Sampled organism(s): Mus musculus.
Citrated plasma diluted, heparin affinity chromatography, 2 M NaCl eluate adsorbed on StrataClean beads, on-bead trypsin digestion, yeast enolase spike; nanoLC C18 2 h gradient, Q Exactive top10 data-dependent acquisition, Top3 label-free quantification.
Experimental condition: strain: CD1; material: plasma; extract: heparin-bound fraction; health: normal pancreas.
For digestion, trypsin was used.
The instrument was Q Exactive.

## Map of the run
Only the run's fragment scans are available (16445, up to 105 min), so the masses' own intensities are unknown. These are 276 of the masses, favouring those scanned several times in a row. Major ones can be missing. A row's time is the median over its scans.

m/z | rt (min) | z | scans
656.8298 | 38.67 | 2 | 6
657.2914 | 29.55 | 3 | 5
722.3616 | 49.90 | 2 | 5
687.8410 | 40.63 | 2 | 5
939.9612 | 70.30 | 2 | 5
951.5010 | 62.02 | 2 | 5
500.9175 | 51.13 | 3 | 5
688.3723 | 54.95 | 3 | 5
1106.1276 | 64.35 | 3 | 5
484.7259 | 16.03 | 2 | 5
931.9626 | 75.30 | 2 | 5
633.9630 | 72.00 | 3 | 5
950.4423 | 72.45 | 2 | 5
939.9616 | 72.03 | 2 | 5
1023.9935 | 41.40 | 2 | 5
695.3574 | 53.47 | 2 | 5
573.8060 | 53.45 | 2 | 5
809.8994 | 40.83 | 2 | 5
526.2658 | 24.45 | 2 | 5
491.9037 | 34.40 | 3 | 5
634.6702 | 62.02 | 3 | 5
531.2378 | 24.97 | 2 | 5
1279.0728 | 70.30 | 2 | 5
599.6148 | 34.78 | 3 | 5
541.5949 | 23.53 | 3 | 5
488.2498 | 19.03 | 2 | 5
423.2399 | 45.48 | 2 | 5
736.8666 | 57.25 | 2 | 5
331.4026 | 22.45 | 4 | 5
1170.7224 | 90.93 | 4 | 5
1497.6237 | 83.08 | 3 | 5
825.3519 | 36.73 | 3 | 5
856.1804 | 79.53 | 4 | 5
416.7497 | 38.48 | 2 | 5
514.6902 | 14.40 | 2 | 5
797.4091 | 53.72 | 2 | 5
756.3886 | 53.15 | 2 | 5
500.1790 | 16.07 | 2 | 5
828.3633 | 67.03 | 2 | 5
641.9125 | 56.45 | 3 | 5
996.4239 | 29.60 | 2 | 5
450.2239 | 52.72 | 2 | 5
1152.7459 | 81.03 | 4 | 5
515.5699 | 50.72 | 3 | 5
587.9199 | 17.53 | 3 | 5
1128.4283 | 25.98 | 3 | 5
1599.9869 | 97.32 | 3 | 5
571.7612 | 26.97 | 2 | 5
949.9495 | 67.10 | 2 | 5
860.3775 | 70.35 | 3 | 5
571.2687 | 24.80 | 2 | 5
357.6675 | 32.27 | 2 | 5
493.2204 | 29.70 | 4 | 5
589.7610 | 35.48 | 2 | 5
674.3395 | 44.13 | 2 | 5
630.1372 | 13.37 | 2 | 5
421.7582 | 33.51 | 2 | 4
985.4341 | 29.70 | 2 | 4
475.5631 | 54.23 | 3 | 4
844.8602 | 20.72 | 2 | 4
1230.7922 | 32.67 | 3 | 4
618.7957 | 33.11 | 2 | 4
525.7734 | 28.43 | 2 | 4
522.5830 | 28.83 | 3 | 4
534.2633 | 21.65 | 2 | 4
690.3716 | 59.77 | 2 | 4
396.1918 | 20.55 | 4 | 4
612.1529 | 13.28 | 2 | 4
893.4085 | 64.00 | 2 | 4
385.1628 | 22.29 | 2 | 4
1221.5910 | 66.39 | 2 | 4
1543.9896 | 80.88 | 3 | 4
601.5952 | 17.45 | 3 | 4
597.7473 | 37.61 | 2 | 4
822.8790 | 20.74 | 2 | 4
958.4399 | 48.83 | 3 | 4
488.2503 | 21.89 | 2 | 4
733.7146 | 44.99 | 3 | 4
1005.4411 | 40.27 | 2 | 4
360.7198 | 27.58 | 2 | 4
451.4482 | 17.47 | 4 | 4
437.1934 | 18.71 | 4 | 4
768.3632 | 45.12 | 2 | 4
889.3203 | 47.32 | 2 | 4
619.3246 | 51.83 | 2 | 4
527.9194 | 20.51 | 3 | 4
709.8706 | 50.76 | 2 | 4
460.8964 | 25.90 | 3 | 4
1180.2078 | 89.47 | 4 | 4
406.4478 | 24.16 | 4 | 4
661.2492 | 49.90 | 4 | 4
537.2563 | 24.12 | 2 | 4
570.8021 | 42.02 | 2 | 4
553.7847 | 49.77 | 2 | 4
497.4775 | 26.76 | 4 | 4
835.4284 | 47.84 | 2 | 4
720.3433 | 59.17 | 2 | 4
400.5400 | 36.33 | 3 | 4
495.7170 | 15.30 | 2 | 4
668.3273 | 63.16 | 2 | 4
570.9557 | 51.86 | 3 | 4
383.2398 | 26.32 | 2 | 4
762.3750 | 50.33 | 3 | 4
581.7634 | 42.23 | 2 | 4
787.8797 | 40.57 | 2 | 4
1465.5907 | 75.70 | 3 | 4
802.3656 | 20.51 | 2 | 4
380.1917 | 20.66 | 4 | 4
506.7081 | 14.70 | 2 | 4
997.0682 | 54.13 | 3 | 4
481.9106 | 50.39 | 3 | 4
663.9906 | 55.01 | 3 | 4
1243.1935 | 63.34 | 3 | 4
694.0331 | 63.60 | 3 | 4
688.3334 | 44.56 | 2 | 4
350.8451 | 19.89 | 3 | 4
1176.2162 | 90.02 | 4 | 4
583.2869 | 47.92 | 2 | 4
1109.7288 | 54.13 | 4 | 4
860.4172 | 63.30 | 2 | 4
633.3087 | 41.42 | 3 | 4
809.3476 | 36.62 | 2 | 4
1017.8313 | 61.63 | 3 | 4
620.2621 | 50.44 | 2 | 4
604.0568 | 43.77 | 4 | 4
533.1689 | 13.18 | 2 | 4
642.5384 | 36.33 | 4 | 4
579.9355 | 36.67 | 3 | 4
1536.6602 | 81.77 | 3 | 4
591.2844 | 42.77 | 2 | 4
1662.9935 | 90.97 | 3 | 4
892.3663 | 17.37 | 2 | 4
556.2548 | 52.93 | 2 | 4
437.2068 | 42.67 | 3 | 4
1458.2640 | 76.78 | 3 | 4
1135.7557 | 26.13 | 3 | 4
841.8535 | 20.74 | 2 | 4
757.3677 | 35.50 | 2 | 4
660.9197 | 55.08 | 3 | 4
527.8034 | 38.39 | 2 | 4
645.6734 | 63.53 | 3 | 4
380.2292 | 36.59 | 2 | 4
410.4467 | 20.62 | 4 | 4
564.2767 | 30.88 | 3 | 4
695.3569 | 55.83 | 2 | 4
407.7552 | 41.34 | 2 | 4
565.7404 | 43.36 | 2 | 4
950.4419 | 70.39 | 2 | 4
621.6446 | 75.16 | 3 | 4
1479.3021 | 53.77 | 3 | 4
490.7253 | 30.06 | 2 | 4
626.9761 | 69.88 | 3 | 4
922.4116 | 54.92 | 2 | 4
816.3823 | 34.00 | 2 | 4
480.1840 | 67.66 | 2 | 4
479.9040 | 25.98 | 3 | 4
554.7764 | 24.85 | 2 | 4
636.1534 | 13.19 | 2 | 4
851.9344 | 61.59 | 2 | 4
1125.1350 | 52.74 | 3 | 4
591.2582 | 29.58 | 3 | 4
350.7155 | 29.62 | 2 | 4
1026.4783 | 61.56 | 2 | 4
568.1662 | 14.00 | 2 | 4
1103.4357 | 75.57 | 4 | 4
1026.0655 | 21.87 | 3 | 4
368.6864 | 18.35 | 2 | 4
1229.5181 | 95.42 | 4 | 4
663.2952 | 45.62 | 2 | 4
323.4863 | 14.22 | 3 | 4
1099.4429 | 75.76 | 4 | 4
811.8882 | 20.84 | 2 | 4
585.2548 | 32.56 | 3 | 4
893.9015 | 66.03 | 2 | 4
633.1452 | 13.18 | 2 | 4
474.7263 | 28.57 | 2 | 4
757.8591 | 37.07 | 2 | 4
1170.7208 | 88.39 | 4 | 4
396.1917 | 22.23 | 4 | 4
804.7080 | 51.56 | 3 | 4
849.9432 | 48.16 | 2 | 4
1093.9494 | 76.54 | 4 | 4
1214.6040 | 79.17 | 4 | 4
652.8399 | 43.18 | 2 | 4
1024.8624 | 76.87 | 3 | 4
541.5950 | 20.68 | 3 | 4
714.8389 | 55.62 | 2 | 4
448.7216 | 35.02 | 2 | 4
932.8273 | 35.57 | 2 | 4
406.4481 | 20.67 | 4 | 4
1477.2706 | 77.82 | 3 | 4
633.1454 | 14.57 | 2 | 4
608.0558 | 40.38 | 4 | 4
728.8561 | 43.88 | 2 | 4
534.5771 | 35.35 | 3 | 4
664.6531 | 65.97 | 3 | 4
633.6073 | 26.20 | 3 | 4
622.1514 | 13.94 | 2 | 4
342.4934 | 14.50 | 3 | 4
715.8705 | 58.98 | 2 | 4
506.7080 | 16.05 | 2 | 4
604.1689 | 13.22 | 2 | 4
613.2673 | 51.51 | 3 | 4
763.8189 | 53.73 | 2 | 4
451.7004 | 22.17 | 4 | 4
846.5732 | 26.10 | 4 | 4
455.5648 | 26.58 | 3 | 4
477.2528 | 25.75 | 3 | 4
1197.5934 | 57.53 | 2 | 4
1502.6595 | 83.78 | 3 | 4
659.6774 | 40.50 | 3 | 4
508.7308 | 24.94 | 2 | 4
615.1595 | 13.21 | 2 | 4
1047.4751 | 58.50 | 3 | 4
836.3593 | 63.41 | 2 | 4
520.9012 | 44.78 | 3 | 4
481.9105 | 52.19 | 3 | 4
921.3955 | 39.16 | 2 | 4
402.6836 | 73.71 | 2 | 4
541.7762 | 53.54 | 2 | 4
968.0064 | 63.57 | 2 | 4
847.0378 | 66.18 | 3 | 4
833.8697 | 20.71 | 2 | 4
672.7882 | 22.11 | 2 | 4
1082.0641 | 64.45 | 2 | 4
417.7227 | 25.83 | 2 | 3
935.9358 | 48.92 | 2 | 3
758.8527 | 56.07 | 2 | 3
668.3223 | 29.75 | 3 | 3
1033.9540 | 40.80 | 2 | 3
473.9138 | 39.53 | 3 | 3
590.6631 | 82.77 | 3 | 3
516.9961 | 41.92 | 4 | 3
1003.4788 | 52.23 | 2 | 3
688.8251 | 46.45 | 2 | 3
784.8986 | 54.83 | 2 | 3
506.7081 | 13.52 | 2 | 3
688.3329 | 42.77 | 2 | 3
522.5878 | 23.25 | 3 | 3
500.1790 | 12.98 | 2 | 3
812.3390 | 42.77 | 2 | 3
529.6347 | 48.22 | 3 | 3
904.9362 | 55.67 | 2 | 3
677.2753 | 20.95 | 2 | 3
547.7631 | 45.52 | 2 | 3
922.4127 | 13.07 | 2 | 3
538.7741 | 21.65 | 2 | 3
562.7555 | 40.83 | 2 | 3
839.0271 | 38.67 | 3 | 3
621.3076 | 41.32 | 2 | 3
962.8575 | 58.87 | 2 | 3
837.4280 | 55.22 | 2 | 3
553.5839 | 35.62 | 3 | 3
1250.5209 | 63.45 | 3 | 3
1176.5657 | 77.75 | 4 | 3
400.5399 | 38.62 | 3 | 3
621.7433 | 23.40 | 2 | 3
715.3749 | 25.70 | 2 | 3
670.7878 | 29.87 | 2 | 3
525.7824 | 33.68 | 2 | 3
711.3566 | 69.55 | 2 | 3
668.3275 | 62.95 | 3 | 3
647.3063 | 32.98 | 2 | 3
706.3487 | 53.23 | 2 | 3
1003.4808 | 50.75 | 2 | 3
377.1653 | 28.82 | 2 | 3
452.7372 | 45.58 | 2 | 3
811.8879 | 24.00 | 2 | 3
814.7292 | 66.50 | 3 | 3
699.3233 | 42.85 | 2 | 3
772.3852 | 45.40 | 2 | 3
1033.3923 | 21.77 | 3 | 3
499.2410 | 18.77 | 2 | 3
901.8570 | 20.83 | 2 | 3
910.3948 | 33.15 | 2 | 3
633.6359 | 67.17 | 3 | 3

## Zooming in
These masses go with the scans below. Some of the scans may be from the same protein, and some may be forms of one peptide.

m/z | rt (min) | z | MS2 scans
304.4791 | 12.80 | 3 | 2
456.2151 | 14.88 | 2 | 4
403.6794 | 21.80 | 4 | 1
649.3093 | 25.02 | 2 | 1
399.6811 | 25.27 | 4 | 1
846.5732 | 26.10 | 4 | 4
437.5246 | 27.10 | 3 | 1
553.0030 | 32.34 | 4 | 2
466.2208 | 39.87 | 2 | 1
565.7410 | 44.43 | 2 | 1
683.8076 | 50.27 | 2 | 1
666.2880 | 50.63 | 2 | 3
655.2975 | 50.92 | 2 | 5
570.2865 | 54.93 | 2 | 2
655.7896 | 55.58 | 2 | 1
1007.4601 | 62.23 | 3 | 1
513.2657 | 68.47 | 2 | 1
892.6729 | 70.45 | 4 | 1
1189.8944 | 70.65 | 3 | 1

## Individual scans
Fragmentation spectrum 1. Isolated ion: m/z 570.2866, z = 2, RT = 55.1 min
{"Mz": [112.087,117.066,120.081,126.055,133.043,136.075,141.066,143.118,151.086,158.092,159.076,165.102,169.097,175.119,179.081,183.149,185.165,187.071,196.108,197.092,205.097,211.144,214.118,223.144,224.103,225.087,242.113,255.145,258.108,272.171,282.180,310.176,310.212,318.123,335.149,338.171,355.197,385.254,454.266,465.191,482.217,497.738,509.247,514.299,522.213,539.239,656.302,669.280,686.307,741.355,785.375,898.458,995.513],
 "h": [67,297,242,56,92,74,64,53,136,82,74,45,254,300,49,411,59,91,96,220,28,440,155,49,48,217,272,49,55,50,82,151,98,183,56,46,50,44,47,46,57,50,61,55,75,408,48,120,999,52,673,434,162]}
Annotation: y5 (686.307) | y6 (785.375) | PL internal (211.144) | y7 (898.458) | PL-28 internal (183.149) | y4 (539.239) | y1 (175.119) | a1 (117.066) | b2 (242.113) | immonium F (120.081) | y2-17 (318.123) | y8 (995.513) | a2 (214.118) | y5-17 (669.280) | PLV internal (310.212) | immonium C(cam) (133.043) | y1-17 (158.092) | y4-17 (522.213) | immonium R-17 (112.087) | y3 (482.217) | y2 (335.149) | PLVFG internal (514.299) | b3 (355.197) | b2-18 (224.103) | b4 (454.266) | y3-17 (465.191) | FG internal (205.097)
Putative peptide: [Carbamidomethyl]-SPLVFGFC[Carbamidomethyl]R
Probability: 0.85
Next best: none found

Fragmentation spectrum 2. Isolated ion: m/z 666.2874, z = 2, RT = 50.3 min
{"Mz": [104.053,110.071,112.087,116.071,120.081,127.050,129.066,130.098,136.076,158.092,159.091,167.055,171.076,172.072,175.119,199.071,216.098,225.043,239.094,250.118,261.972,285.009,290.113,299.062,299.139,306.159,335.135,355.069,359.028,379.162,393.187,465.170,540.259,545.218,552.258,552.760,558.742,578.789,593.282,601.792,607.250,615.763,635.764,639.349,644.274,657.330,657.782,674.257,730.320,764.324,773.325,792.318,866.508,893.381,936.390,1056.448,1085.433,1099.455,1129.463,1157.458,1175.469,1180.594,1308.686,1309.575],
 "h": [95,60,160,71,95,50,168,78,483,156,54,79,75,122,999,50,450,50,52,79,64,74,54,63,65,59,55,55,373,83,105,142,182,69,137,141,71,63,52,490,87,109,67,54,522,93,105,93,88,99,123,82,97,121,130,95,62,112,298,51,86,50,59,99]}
Annotation: y1 (175.119) | immonium Y (136.076) | b2 (216.098) | a9 (1129.463) | y4 (540.259) | immonium R-17 (112.087) | y1-17 (158.092) | y7-17 (936.390) | y6-17 (773.325) | y8-17 (1099.455) | y9(2+) (615.763) | y3 (393.187) | a6 (764.324) | immonium F (120.081) | immonium M (104.053) | y5-17 (674.257) | y9-17(2+) (607.250) | b3 (379.162) | b6 (792.318) | y8(2+) (558.742) | y2 (306.159) | b9 (1157.458) | b2-17 (199.071)
Putative peptide: TNYYVEFSMR with a sodium ion in place of a proton (+21.982 Da) (unlocalised)
Probability: 0.90
Next best: none found

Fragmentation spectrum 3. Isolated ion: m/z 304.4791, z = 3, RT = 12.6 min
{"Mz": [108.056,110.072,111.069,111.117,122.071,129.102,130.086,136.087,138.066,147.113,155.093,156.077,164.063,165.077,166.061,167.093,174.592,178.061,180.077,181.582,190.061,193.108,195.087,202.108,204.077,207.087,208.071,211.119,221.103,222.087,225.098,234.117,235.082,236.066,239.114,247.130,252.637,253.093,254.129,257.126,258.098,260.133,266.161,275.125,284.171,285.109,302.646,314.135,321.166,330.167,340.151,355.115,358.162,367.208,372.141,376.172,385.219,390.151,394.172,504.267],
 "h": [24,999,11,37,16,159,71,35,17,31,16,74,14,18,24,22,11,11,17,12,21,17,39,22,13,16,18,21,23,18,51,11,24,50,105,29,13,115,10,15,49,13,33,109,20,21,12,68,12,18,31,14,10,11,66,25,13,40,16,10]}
Annotation: immonium H (110.072) | y1-18 (129.102) | b2 (253.093) | HH internal (275.125) | HT internal (239.114) | y1-17 (130.086) | b3-18 (372.141) | a2 (225.098) | b3 (390.151) | y2-18 (266.161) | y1 (147.113) | HH-28 internal (247.130) | HHT internal (376.172) | b2-18 (235.082) | HT-18 internal (221.103) | HT-28 internal (211.119) | y2 (284.171) | y3 (385.219) | y4-18(2+) (252.637) | y5-18(2+) (321.166) | y3-18 (367.208) | HHT-18 internal (358.162) | y4-18 (504.267)
Putative peptide: DHHHTHK
Probability: 0.99
Next best: none found

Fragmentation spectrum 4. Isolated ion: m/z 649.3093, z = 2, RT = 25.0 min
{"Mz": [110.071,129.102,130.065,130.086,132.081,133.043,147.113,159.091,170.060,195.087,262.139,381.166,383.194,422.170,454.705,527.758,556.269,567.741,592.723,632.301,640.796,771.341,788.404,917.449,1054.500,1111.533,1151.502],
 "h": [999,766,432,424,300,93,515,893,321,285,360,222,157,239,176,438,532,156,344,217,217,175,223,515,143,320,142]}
Annotation: immonium H (110.071) | immonium W (159.091) | y1-18 (129.102) | y9(2+) (556.269) | y1 (147.113) | y7 (917.449) | y8(2+) (527.758) | y1-17 (130.086) | y2 (262.139) | y9 (1111.533) | GH internal (195.087) | y3 (422.170) | y6 (788.404) | b3 (381.166) | y5 (632.301) | parent-17(2+) (640.796) | b9-17(2+) (567.741) | y8 (1054.500) | b9 (1151.502) | immonium C(cam) (133.043)
Putative peptide: WGHERPLC[Carbamidomethyl]DK
Probability: 0.99
Next best: none found

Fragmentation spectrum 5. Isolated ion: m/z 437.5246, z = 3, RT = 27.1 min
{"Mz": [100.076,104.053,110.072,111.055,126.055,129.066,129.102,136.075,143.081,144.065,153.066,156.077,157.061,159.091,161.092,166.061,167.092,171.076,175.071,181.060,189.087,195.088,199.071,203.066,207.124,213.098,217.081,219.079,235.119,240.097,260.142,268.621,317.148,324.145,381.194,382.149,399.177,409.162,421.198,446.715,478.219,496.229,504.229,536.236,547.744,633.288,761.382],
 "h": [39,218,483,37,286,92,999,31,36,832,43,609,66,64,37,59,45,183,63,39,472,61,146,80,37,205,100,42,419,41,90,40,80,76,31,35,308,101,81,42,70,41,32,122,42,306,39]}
Annotation: y1 (156.077) | immonium H (110.072) | a2 (189.087) | PH internal (235.119) | y3 (399.177) | y5 (633.288) | immonium M (104.053) | y2 (213.098) | b2-18 (199.071) | y4 (536.236) | b2 (217.081) | MK internal (260.142) | PHW internal (421.198) | SD internal (203.066) | y5(2+) (317.148) | HW internal (324.145) | PHWG internal (478.219) | immonium W (159.091) | SD-28 internal (175.071) | y2-18 (195.088) | y7(2+) (446.715) | y9(2+) (547.744) | y4(2+) (268.621) | y6 (761.382) | PH-28 internal (207.124) | y8(2+) (504.229) | y6(2+) (381.194)
Putative peptide: DTSDMKPHWGH
Probability: 0.99
Next best: none found

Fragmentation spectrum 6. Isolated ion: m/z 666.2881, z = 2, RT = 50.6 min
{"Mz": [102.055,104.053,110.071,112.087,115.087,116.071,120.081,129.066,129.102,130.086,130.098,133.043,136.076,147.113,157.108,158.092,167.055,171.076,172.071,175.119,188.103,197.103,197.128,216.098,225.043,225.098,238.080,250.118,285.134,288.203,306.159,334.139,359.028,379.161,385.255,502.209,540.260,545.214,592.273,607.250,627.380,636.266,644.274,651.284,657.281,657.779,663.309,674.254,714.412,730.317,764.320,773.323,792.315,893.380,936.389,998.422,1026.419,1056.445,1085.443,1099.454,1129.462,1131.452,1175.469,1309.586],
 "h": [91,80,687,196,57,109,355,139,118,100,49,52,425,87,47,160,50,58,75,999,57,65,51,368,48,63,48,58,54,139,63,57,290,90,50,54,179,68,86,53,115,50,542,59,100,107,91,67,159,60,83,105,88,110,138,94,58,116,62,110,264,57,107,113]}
Same precursor as scan 2 and at about the same time. Recurring here: scan 2's b2, b3, b6, y1, y2 and y4.
Annotation: y1 (175.119) | immonium Y (136.076) | b2 (216.098) | immonium F (120.081) | immonium R-17 (112.087) | y4 (540.260) | y1-17 (158.092) | y7-17 (936.389) | y8-17 (1099.454) | parent-17(2+) (657.779) | y6-17 (773.323) | parent-18(2+) (657.281) | a8 (998.422) | b3 (379.161) | b6 (792.315) | a6 (764.320) | immonium M (104.053) | y5-17 (674.254) | y2 (306.159) | b8 (1026.419) | a2 (188.103) | y9-17(2+) (607.250) | y1-18 (157.108)
Putative peptide: TNYYVEFSMR and a sodium ion in place of a proton (+21.982 Da), position not fixed by the fragments
Probability: 0.90
Next best: none found

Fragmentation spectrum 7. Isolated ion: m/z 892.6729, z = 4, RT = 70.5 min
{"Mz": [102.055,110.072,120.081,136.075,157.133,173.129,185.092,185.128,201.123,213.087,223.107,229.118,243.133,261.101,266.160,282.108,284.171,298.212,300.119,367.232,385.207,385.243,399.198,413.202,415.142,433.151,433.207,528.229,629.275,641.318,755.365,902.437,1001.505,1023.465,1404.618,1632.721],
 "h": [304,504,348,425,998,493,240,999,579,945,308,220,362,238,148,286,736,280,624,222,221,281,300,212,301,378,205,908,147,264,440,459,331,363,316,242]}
Annotation: b2 (185.128) | a2 (157.133) | PD internal (213.087) | PDSID internal (528.229) | y2 (284.171) | PDS internal (300.119) | LS internal (201.123) | immonium H (110.072) | LS-28 internal (173.129) | y7 (902.437) | y6 (755.365) | immonium Y (136.075) | IE internal (243.133) | immonium F (120.081) | y8 (1001.505) | y11 (1404.618) | immonium E (102.055) | y3 (399.198) | PDS-18 internal (282.108) | b4 (385.243) | b3 (298.212) | y5 (641.318) | y13 (1632.721) | PD-28 internal (185.092) | b4-18 (367.232) | DL internal (229.118) | PDSI internal (413.202) | y2-18 (266.160)
Putative peptide: ALLSYSIETSDLETPDSIDINC[Carbamidomethyl]EVFNIEDHK
Probability: 0.90
Next best: none found

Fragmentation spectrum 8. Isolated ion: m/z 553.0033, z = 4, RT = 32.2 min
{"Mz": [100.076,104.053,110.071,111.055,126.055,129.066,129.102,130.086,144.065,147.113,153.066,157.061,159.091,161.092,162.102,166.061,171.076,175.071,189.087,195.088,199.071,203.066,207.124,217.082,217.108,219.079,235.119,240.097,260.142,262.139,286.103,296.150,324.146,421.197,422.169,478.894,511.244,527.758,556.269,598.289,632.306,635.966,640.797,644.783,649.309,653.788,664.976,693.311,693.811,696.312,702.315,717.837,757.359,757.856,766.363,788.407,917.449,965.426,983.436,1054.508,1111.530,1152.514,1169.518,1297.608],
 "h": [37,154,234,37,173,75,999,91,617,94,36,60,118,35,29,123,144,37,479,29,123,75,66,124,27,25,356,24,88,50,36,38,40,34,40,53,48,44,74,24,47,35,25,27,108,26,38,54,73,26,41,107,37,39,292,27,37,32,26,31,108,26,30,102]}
Relative to scan 5, the neutral mass is about 898.43 Da heavier. Shared peaks include scan 5's b2. Shifted by that mass, divided by the ion's charge: that scan's y1 to 1054.508 (y8 here), y2 to 1111.530 (y9 here), y3 to 1297.608 (y10 here), y4(2+) to 717.837 (y11(2+) here), y5(2+) to 766.363 (y12(2+) here).
Annotation: y1-18 (129.102) | a2 (189.087) | PH internal (235.119) | y12(2+) (766.363) | immonium H (110.071) | immonium M (104.053) | b2 (217.082) | b2-18 (199.071) | immonium W (159.091) | y10(2+) (649.309) | y9 (1111.530) | y11(2+) (717.837) | y10 (1297.608) | y1 (147.113) | y1-17 (130.086) | MK internal (260.142) | SD internal (203.066) | y9(2+) (556.269) | PH-28 internal (207.124) | y11(3+) (478.894) | y2 (262.139) | y12(3+) (511.244) | y5 (632.306) | y8(2+) (527.758) | y3 (422.169) | HW internal (324.146) | y12-17(2+) (757.856) | y16(3+) (664.976) | HW-28 internal (296.150) | SD-28 internal (175.071) | y7 (917.449) | y12-18(2+) (757.359) | b3-18 (286.103) | y15(3+) (635.966) | PHW internal (421.197) | b16-18(2+) (965.426) | y8 (1054.508) | GH internal (195.088) | y6 (788.407) | y10-17(2+) (640.797)
Putative peptide: DTSDMKPHWGHERPLC[Carbamidomethyl]DK
Probability: 0.99
Next best: none found

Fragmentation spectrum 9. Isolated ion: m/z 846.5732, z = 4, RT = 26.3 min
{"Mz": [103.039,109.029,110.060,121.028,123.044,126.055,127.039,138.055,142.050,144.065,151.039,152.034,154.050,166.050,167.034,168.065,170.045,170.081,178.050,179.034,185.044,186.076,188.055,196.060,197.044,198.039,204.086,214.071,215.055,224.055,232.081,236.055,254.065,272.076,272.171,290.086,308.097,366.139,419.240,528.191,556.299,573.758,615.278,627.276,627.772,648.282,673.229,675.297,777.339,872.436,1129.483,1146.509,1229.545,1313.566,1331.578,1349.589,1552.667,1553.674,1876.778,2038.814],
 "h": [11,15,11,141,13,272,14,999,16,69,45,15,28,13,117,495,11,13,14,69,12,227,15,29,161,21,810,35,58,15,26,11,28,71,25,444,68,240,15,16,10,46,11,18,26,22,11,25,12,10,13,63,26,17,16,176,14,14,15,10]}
Annotation: ox HexNAc fragment (138.055) | ox HexNAc (204.086) | ox HexNAc-2H2O (168.065) | ox NeuGc-H2O (290.086) | ox HexHexNAc (366.139) | ox HexNAc-H2O (186.076) | Y1 (1349.589) | ox HexNAc fragment (144.065) | ox NeuGc (308.097) | Y0 (1146.509) | Y0(2+) (573.758) | Y1(2+) (675.297) | y2 (272.171) | ox Hex2HexNAc (528.191) | Y4 (1876.778) | y3 (419.240) | Y2 M+1 (1553.674) | Y2 (1552.667) | y4 (556.299) | Y5 (2038.814) | y7 (872.436)
Putative peptide: N[Glycan:HexNAc4Hex5NeuGc2]C[Carbamidomethyl]STQHFPR
Probability: 0.90
Next best: none found

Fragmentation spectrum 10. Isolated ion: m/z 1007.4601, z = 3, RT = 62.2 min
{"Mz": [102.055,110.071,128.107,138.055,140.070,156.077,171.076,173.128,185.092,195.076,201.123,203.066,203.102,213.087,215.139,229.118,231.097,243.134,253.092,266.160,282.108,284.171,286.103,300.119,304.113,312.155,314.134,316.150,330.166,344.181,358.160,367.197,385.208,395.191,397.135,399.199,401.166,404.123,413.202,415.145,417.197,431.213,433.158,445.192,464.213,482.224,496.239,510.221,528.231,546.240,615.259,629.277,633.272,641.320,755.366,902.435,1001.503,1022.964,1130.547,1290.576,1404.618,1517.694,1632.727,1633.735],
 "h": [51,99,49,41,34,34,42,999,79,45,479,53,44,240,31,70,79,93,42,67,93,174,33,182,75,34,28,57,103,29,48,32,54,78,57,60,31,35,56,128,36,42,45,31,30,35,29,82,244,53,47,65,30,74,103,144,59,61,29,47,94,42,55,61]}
Compared with scan 7, the neutral mass is about 547.30 Da lighter. Shared peaks include scan 7's y2, y3, y5, y6, y7, y8, y11 and y13.
Annotation: a2 (173.128) | b2 (201.123) | PDSID internal (528.231) | PD internal (213.087) | PDS internal (300.119) | y2 (284.171) | y7 (902.435) | y6 (755.366) | b3 (330.166) | immonium H (110.071) | y11 (1404.618) | PDS-18 internal (282.108) | IE internal (243.134) | PD-28 internal (185.092) | ET internal (231.097) | TSD internal (304.113) | y5 (641.320) | DL internal (229.118) | y2-18 (266.160) | y13 M+1 (1633.735) | y17(2+) (1022.964) | y3 (399.199) | y8 (1001.503) | SDL internal (316.150) | b4-18 (413.202) | y13 (1632.727) | SD internal (203.066) | immonium E (102.055) | DLE internal (358.160) | b6-18 (615.259) | y10 (1290.576) | ETSD internal (433.158) | ET-28 internal (203.102) | b4 (431.213) | y12 (1517.694) | DH internal (253.092) | TSDL internal (417.197) | NC[Carbamidomethyl]E internal (404.123) | b3-18 (312.155) | TSD-18 internal (286.103) | TPDS internal (401.166) | SDLE internal (445.192) | IE-28 internal (215.139) | b6 (633.272) | y9 (1130.547) | IET internal (344.181) | TPD internal (314.134)
Putative peptide: SIETSDLETPDSIDINC[Carbamidomethyl]EVFNIEDHK
Probability: 0.99
Next best: none found

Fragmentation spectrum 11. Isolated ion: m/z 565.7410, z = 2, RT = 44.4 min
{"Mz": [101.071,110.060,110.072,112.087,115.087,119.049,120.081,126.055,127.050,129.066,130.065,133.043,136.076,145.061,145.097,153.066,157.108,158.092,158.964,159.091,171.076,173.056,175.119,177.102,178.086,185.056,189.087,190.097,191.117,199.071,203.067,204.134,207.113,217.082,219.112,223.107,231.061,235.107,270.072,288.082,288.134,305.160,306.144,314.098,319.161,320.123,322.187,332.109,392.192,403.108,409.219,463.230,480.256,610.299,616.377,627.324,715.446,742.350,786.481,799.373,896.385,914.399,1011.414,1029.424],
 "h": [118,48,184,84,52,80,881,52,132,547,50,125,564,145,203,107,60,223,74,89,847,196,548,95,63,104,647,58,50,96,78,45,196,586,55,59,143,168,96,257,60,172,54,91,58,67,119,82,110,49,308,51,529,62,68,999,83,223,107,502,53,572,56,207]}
Annotation: y5 (627.324) | immonium F (120.081) | a2 (189.087) | b2 (217.082) | y8 (914.399) | y1 (175.119) | y4 (480.256) | y7 (799.373) | y3 (409.219) | DN[Deamidated]G internal (288.082) | y1-17 (158.092) | y6 (742.350) | y9 (1029.424) | N[Deamidated]G internal (173.056) | SF-28 internal (207.113) | y2-17 (305.160) | SF internal (235.107) | N[Deamidated]G-28 internal (145.061) | DN[Deamidated] internal (231.061) | y2 (322.187) | y3-17 (392.192) | b2-18 (199.071) | b3-18 (314.098) | immonium R-17 (112.087) | b3 (332.109) | DN[Deamidated]-28 internal (203.067) | GDF internal (320.123) | y5-17 (610.299) | FAS-18 internal (288.134) | y1-18 (157.108) | y9-18 (1011.414) | FA internal (219.112) | FAS internal (306.144) | y8-18 (896.385) | y4-17 (463.230) | FA-28 internal (191.117) | DN[Deamidated]GD internal (403.108)
Putative peptide: TDN[Deamidated]GDFASFR
Probability: 0.99
Next best: none found

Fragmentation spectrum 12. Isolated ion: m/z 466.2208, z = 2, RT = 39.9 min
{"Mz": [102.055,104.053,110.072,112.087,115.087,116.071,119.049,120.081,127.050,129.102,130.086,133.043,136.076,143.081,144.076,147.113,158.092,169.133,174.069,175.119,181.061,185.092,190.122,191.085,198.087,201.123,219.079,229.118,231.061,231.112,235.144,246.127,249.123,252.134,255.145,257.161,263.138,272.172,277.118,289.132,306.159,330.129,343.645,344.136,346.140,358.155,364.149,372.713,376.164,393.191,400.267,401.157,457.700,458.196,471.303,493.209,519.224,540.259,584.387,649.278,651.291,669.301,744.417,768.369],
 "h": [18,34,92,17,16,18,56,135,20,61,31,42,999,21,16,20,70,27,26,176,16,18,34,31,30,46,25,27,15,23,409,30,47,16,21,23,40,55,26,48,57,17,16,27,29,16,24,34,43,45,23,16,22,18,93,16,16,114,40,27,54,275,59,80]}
Against scan 2, the neutral mass is about 400.13 Da lighter. The peaks in common include that scan's y1, y2, y3 and y4.
Annotation: immonium Y (136.076) | a2 (235.144) | y5 (669.301) | y1 (175.119) | immonium F (120.081) | y4 (540.259) | y6 (768.369) | y1-17 (158.092) | y2 (306.159) | y5-18 (651.291) | y2-17 (289.132) | EF-28 internal (249.123) | VE-28 internal (201.123) | y3 (393.191) | y3-17 (376.164) | b2 (263.138) | immonium M (104.053) | SM-28 internal (191.085) | EFS-18 internal (346.140) | VE internal (229.118) | EF internal (277.118) | SM internal (219.079) | EFS internal (364.149) | immonium E (102.055) | immonium R-17 (112.087)
Putative peptide: YVEFSMR
Probability: 0.99
Next best: none found

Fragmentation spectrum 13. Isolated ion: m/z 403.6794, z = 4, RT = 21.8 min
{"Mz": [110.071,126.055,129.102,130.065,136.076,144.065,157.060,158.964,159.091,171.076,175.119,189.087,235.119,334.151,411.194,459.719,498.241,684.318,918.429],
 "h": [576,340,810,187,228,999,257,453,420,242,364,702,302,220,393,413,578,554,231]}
Annotation: a2 (189.087) | y4 (498.241) | immonium H (110.071) | y5 (684.318) | immonium W (159.091) | y7(2+) (459.719) | y6(2+) (411.194) | y1 (175.119) | PH internal (235.119) | y7 (918.429) | y5-17(2+) (334.151)
Putative peptide: DTSDM[Oxidation]KPHWGHER
Probability: 0.90
Next best: none found

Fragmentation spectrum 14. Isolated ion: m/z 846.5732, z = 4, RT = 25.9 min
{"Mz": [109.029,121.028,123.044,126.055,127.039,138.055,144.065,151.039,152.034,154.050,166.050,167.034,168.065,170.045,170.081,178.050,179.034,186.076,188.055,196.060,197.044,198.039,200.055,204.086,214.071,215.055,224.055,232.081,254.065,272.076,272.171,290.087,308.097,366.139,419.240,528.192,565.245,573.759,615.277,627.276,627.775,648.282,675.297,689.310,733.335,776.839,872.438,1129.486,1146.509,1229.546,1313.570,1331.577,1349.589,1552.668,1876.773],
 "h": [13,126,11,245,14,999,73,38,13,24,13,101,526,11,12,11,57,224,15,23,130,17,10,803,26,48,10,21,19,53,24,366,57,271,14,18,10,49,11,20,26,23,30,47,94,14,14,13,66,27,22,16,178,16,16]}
Annotation: ox HexNAc fragment (138.055) | ox HexNAc (204.086) | ox HexNAc-2H2O (168.065) | ox NeuGc-H2O (290.087) | ox HexHexNAc (366.139) | ox HexNAc-H2O (186.076) | Y1 (1349.589) | ox HexNAc fragment (144.065) | Y0 (1146.509) | ox NeuGc (308.097) | Y0(2+) (573.759) | Y1(2+) (675.297) | y2 (272.171) | ox Hex2HexNAc (528.192) | Y4 (1876.773) | Y2 (1552.668) | y3 (419.240) | Y2(2+) (776.839) | y7 (872.438)
Putative peptide: N[Glycan:HexNAc4Hex5NeuGc2]C[Carbamidomethyl]STQHFPR
Probability: 0.90
Next best: none found

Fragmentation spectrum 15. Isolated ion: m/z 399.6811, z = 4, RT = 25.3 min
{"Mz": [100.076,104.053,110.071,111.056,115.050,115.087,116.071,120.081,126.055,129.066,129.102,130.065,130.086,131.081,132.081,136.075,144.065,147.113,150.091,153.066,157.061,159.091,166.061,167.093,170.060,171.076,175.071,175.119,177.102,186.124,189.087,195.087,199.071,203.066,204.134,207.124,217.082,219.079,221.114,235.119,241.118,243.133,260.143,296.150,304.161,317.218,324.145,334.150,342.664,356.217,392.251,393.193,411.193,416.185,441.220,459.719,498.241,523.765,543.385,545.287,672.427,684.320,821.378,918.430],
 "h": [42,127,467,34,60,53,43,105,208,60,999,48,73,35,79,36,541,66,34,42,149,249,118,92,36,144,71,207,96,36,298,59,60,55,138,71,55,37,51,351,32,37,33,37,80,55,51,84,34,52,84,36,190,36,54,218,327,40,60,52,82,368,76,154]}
Relative to scan 13, this peptide measures about 15.99 Da lighter. The peaks in common include that scan's y1, y4, y5, y6(2+), y7 and y7(2+).
Annotation: immonium H (110.071) | y5 (684.320) | PH internal (235.119) | y4 (498.241) | a2 (189.087) | immonium W (159.091) | y7(2+) (459.719) | y1 (175.119) | y6(2+) (411.193) | y7 (918.430) | immonium M (104.053) | GH-28 internal (167.093) | y5-17(2+) (334.150) | y2 (304.161) | y6 (821.378) | SD-28 internal (175.071) | PH-28 internal (207.124) | b2-18 (199.071) | GH internal (195.087) | SD internal (203.066) | b2 (217.082) | y3 (441.220) | y3(2+) (221.114) | HW internal (324.145) | y8(2+) (523.765) | HW-28 internal (296.150) | y9(3+) (393.193) | y5(2+) (342.664) | MK internal (260.143)
Putative peptide: DTSDMKPHWGHER
Probability: 0.99
Next best: none found

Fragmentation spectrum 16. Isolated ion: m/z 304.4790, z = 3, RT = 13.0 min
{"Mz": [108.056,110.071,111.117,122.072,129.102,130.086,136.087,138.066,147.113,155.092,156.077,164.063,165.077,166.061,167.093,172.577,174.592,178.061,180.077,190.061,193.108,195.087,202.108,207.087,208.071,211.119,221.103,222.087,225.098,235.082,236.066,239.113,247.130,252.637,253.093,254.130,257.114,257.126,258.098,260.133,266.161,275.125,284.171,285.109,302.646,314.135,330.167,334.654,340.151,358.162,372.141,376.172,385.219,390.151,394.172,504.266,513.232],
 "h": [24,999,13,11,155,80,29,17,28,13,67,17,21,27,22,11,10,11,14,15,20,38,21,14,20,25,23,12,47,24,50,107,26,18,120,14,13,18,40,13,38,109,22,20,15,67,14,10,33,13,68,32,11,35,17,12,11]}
Same precursor as scan 3 and at about the same time. Shared peaks include that scan's b2, b3, y1, y2 and y3.
Annotation: immonium H (110.071) | y1-18 (129.102) | b2 (253.093) | HH internal (275.125) | HT internal (239.113) | y1-17 (130.086) | b3-18 (372.141) | a2 (225.098) | y2-18 (266.161) | b3 (390.151) | HHT internal (376.172) | y1 (147.113) | HH-28 internal (247.130) | HT-28 internal (211.119) | b2-18 (235.082) | HT-18 internal (221.103) | y2 (284.171) | y4-18(2+) (252.637) | HHT-18 internal (358.162) | y4-18 (504.266) | y3 (385.219) | HHHT internal (513.232)
Putative peptide: DHHHTHK
Probability: 0.99
Next best: none found

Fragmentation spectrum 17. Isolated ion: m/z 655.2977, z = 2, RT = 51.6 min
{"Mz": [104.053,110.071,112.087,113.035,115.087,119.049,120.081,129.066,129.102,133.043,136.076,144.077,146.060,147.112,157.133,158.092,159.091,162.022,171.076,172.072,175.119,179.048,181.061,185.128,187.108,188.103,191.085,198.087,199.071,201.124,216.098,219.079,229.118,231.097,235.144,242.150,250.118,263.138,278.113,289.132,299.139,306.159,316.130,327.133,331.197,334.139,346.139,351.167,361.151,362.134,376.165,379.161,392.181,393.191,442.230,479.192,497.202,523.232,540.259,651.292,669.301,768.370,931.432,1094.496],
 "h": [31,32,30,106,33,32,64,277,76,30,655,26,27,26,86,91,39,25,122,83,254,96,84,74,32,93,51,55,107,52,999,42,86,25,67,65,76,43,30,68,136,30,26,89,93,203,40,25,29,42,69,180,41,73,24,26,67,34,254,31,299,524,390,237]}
Against scan 2, the neutral mass is about 21.98 Da lighter. Shared peaks include scan 2's b2, b3, y1, y2, y3 and y4.
Annotation: b2 (216.098) | immonium Y (136.076) | y6 (768.370) | y7 (931.432) | y5 (669.301) | y1 (175.119) | y4 (540.259) | y8 (1094.496) | b3 (379.161) | YY-28 internal (299.139) | b2-17 (199.071) | a2 (188.103) | y1-17 (158.092) | YY internal (327.133) | VE internal (229.118) | NY-28 internal (250.118) | y3 (393.191) | y3-17 (376.165) | y2-17 (289.132) | YV-28 internal (235.144) | immonium F (120.081) | b2-18 (198.087) | VE-28 internal (201.124) | SM-28 internal (191.085) | YV internal (263.138) | SM internal (219.079) | b3-17 (362.134) | YVE internal (392.181) | y4-17 (523.232) | y5-18 (651.292) | immonium M (104.053) | immonium R-17 (112.087) | y2 (306.159) | NY internal (278.113) | b3-18 (361.151) | a3 (351.167)
Putative peptide: TNYYVEFSMR
Probability: 0.99
Next best: none found

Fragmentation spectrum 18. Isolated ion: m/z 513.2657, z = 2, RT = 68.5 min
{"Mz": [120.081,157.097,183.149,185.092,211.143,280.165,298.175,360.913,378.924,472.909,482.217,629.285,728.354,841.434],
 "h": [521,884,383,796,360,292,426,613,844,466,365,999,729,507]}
Annotation: y5 (629.285) | a2 (157.097) | b2 (185.092) | y6 (728.354) | immonium F (120.081) | y7 (841.434) | b3 (298.175) | PL-28 internal (183.149) | y4 (482.217) | PL internal (211.143) | b3-18 (280.165)
Putative peptide: SPLVFGFCR
Probability: 0.99
Next best: none found

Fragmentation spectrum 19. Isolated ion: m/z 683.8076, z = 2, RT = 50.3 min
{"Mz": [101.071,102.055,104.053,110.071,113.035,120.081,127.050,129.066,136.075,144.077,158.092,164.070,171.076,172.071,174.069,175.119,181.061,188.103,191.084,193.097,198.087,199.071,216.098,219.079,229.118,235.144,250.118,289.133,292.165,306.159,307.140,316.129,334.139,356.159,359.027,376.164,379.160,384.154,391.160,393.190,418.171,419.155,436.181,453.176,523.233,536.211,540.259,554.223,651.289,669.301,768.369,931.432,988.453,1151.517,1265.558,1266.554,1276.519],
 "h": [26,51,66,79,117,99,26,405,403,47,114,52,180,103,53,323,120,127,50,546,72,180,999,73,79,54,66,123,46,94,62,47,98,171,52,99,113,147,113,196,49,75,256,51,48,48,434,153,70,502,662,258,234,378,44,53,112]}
Annotation: no assignments
Putative peptide: unassigned

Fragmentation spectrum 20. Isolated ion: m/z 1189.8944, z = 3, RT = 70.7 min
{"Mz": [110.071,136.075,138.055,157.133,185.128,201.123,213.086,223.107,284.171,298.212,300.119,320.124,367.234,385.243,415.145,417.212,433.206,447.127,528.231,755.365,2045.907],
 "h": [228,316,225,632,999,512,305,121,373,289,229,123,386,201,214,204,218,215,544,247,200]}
Same neutral mass as scan 7, in a different charge state and at about the same time. Shared peaks include that scan's b2, b3, b4, y2 and y6.
Annotation: b2 (185.128) | a2 (157.133) | PDSID internal (528.231) | LS internal (201.123) | b4-18 (367.234) | y2 (284.171) | immonium Y (136.075) | PD internal (213.086) | b3 (298.212) | y6 (755.365) | PDS internal (300.119) | immonium H (110.071) | b4 (385.243)
Putative peptide: ALLSYSIETSDLETPDSIDINC[Carbamidomethyl]EVFNIEDHK
Probability: 0.60
Next best: none found

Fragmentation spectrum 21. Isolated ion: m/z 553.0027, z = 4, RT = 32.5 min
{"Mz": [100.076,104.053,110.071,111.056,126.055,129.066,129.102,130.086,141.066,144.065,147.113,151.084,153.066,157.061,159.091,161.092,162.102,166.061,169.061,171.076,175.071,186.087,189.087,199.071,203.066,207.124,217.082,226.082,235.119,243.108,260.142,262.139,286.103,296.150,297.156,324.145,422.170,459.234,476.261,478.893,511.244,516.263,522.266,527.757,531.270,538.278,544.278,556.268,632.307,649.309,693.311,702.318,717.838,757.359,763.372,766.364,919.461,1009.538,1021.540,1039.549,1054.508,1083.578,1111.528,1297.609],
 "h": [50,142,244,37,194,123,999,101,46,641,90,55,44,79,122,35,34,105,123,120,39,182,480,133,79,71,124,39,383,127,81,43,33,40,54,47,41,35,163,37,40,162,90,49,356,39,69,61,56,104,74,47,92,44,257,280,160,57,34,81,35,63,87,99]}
Same precursor as scan 8 and at about the same time. The peaks in common include that scan's y9, y9(2+), y10, y10(2+), y11(2+), y11(3+), y12(2+) and y12(3+).
Annotation: y1-18 (129.102) | a2 (189.087) | y12(2+) (766.364) | immonium H (110.071) | immonium M (104.053) | b2-18 (199.071) | b2 (217.082) | immonium W (159.091) | y10(2+) (649.309) | y1-17 (130.086) | y10 (1297.609) | y11(2+) (717.838) | y1 (147.113) | y9 (1111.528) | y9(2+) (556.268) | y5 (632.307) | y8(2+) (527.757) | y12-18(2+) (757.359) | y2 (262.139) | y3 (422.170) | y12(3+) (511.244) | y11(3+) (478.893) | y8 (1054.508) | b3-18 (286.103)
Putative peptide: DTSDMKPHWGHERPLC[Carbamidomethyl]DK
Probability: 0.99
Next best: none found

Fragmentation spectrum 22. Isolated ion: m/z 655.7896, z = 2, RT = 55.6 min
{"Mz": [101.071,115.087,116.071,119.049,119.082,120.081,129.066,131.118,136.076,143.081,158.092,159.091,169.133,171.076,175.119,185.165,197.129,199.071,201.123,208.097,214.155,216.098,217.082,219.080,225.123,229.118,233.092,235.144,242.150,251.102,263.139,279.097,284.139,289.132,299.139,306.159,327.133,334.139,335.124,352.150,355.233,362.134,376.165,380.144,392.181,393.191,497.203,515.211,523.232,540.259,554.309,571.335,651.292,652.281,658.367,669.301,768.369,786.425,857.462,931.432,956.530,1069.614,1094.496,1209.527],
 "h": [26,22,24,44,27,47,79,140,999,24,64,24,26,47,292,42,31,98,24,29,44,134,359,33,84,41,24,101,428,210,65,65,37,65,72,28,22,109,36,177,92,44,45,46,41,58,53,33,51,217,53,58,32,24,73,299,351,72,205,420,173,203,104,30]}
Against scan 17, the neutral mass is about 0.98 Da heavier. Recurring here: scan 17's y1, y2, y3, y4, y5, y6, y7 and y8. Shifted by that mass: scan 17's b2 to 217.082, b3 to 380.144.
Annotation: immonium Y (136.076) | y7 (931.432) | b2 (217.082) | y6 (768.369) | y5 (669.301) | y1 (175.119) | y4 (540.259) | N[Deamidated]Y-28 internal (251.102) | a3 (352.150) | y8 (1094.496) | YV-28 internal (235.144) | b2-18 (199.071) | YY-28 internal (299.139) | y2-17 (289.132) | YV internal (263.139) | N[Deamidated]Y internal (279.097) | y1-17 (158.092) | y3 (393.191) | y4-17 (523.232) | immonium F (120.081) | b3 (380.144) | y3-17 (376.165) | b3-18 (362.134) | VE internal (229.118) | YVE internal (392.181) | SM internal (219.080) | y5-18 (651.292) | y9 (1209.527) | y2 (306.159) | VE-28 internal (201.123) | y5-17 (652.281) | YY internal (327.133)
Putative peptide: TN[Deamidated]YYVEFSMR
Probability: 0.99
Next best: none found

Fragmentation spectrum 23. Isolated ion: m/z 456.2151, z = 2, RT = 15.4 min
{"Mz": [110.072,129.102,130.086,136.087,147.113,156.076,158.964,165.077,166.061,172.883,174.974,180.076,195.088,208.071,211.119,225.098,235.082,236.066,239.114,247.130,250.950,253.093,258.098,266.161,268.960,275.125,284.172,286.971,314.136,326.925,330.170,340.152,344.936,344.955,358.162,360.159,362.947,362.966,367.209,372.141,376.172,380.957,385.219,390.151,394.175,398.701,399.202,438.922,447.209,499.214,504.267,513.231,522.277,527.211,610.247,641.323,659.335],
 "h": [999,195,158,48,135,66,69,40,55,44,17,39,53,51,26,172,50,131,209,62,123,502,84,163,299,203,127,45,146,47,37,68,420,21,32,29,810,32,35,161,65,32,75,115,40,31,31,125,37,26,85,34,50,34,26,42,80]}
Same neutral mass as scan 3, at another charge, but 3 min later. The peaks in common include scan 3's b2, b3, y1, y2 and y3.
Annotation: immonium H (110.072) | b2 (253.093) | HT internal (239.114) | HH internal (275.125) | y1-18 (129.102) | a2 (225.098) | y2-18 (266.161) | b3-18 (372.141) | y1-17 (130.086) | y1 (147.113) | y2 (284.172) | b3 (390.151) | y4-18 (504.267) | y5 (659.335) | y3 (385.219) | HHT internal (376.172) | HH-28 internal (247.130) | b2-18 (235.082) | y4 (522.277) | y5-18 (641.323) | parent-18(2+) (447.209) | y5(2+) (330.170) | y3-18 (367.209) | HHHT internal (513.231) | b4 (527.211) | HHT-18 internal (358.162) | y6(2+) M+1 (399.202) | y6(2+) (398.701) | a4 (499.214) | b5-18 (610.247) | HT-28 internal (211.119)
Putative peptide: DHHHTHK
Probability: 0.99
Next best: none found

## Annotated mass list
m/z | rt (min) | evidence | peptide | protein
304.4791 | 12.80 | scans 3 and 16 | DHHHTHK | Hrg
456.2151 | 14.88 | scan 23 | DHHHTHK | Hrg
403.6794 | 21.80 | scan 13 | DTSDM[Oxidation]KPHWGHER | Hrg
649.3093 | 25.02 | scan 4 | WGHERPLC[Carbamidomethyl]DK | Hrg
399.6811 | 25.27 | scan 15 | DTSDMKPHWGHER | Hrg
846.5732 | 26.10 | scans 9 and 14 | N[Glycan:HexNAc4Hex5NeuGc2]C[Carbamidomethyl]STQHFPR | Hrg
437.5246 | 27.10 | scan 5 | DTSDMKPHWGH | Hrg
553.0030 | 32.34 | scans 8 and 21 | DTSDMKPHWGHERPLC[Carbamidomethyl]DK | Hrg
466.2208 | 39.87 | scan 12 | YVEFSMR | Hrg
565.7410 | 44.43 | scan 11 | TDN[Deamidated]GDFASFR | Hrg
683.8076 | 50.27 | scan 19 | unlabelled | -
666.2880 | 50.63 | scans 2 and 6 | TNYYVEFSMR + a sodium ion in place of a proton (+21.982 Da) (site open) | Hrg
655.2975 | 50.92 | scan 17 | TNYYVEFSMR | Hrg
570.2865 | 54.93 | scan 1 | [Carbamidomethyl]-SPLVFGFC[Carbamidomethyl]R | Hrg
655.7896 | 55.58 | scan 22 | TN[Deamidated]YYVEFSMR | Hrg
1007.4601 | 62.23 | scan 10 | SIETSDLETPDSIDINC[Carbamidomethyl]EVFNIEDHK | Hrg
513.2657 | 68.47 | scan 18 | SPLVFGFCR | Hrg
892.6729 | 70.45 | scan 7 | ALLSYSIETSDLETPDSIDINC[Carbamidomethyl]EVFNIEDHK | Hrg
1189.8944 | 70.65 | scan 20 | ALLSYSIETSDLETPDSIDINC[Carbamidomethyl]EVFNIEDHK (uncertain) | Hrg, if the peptide is right

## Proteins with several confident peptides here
- Scans 1, 2, 3, 4, 5, 6, 7, 8, 9, 10, 11, 12, 13, 14, 15, 16, 17, 18, 21, 22 and 23: 12 peptides of Histidine-rich glycoprotein (Hrg, Q9ESB3). These scans cover residues 165-174, 190-266 and 276-282 of its 525 residues. Scan 20 may belong here too.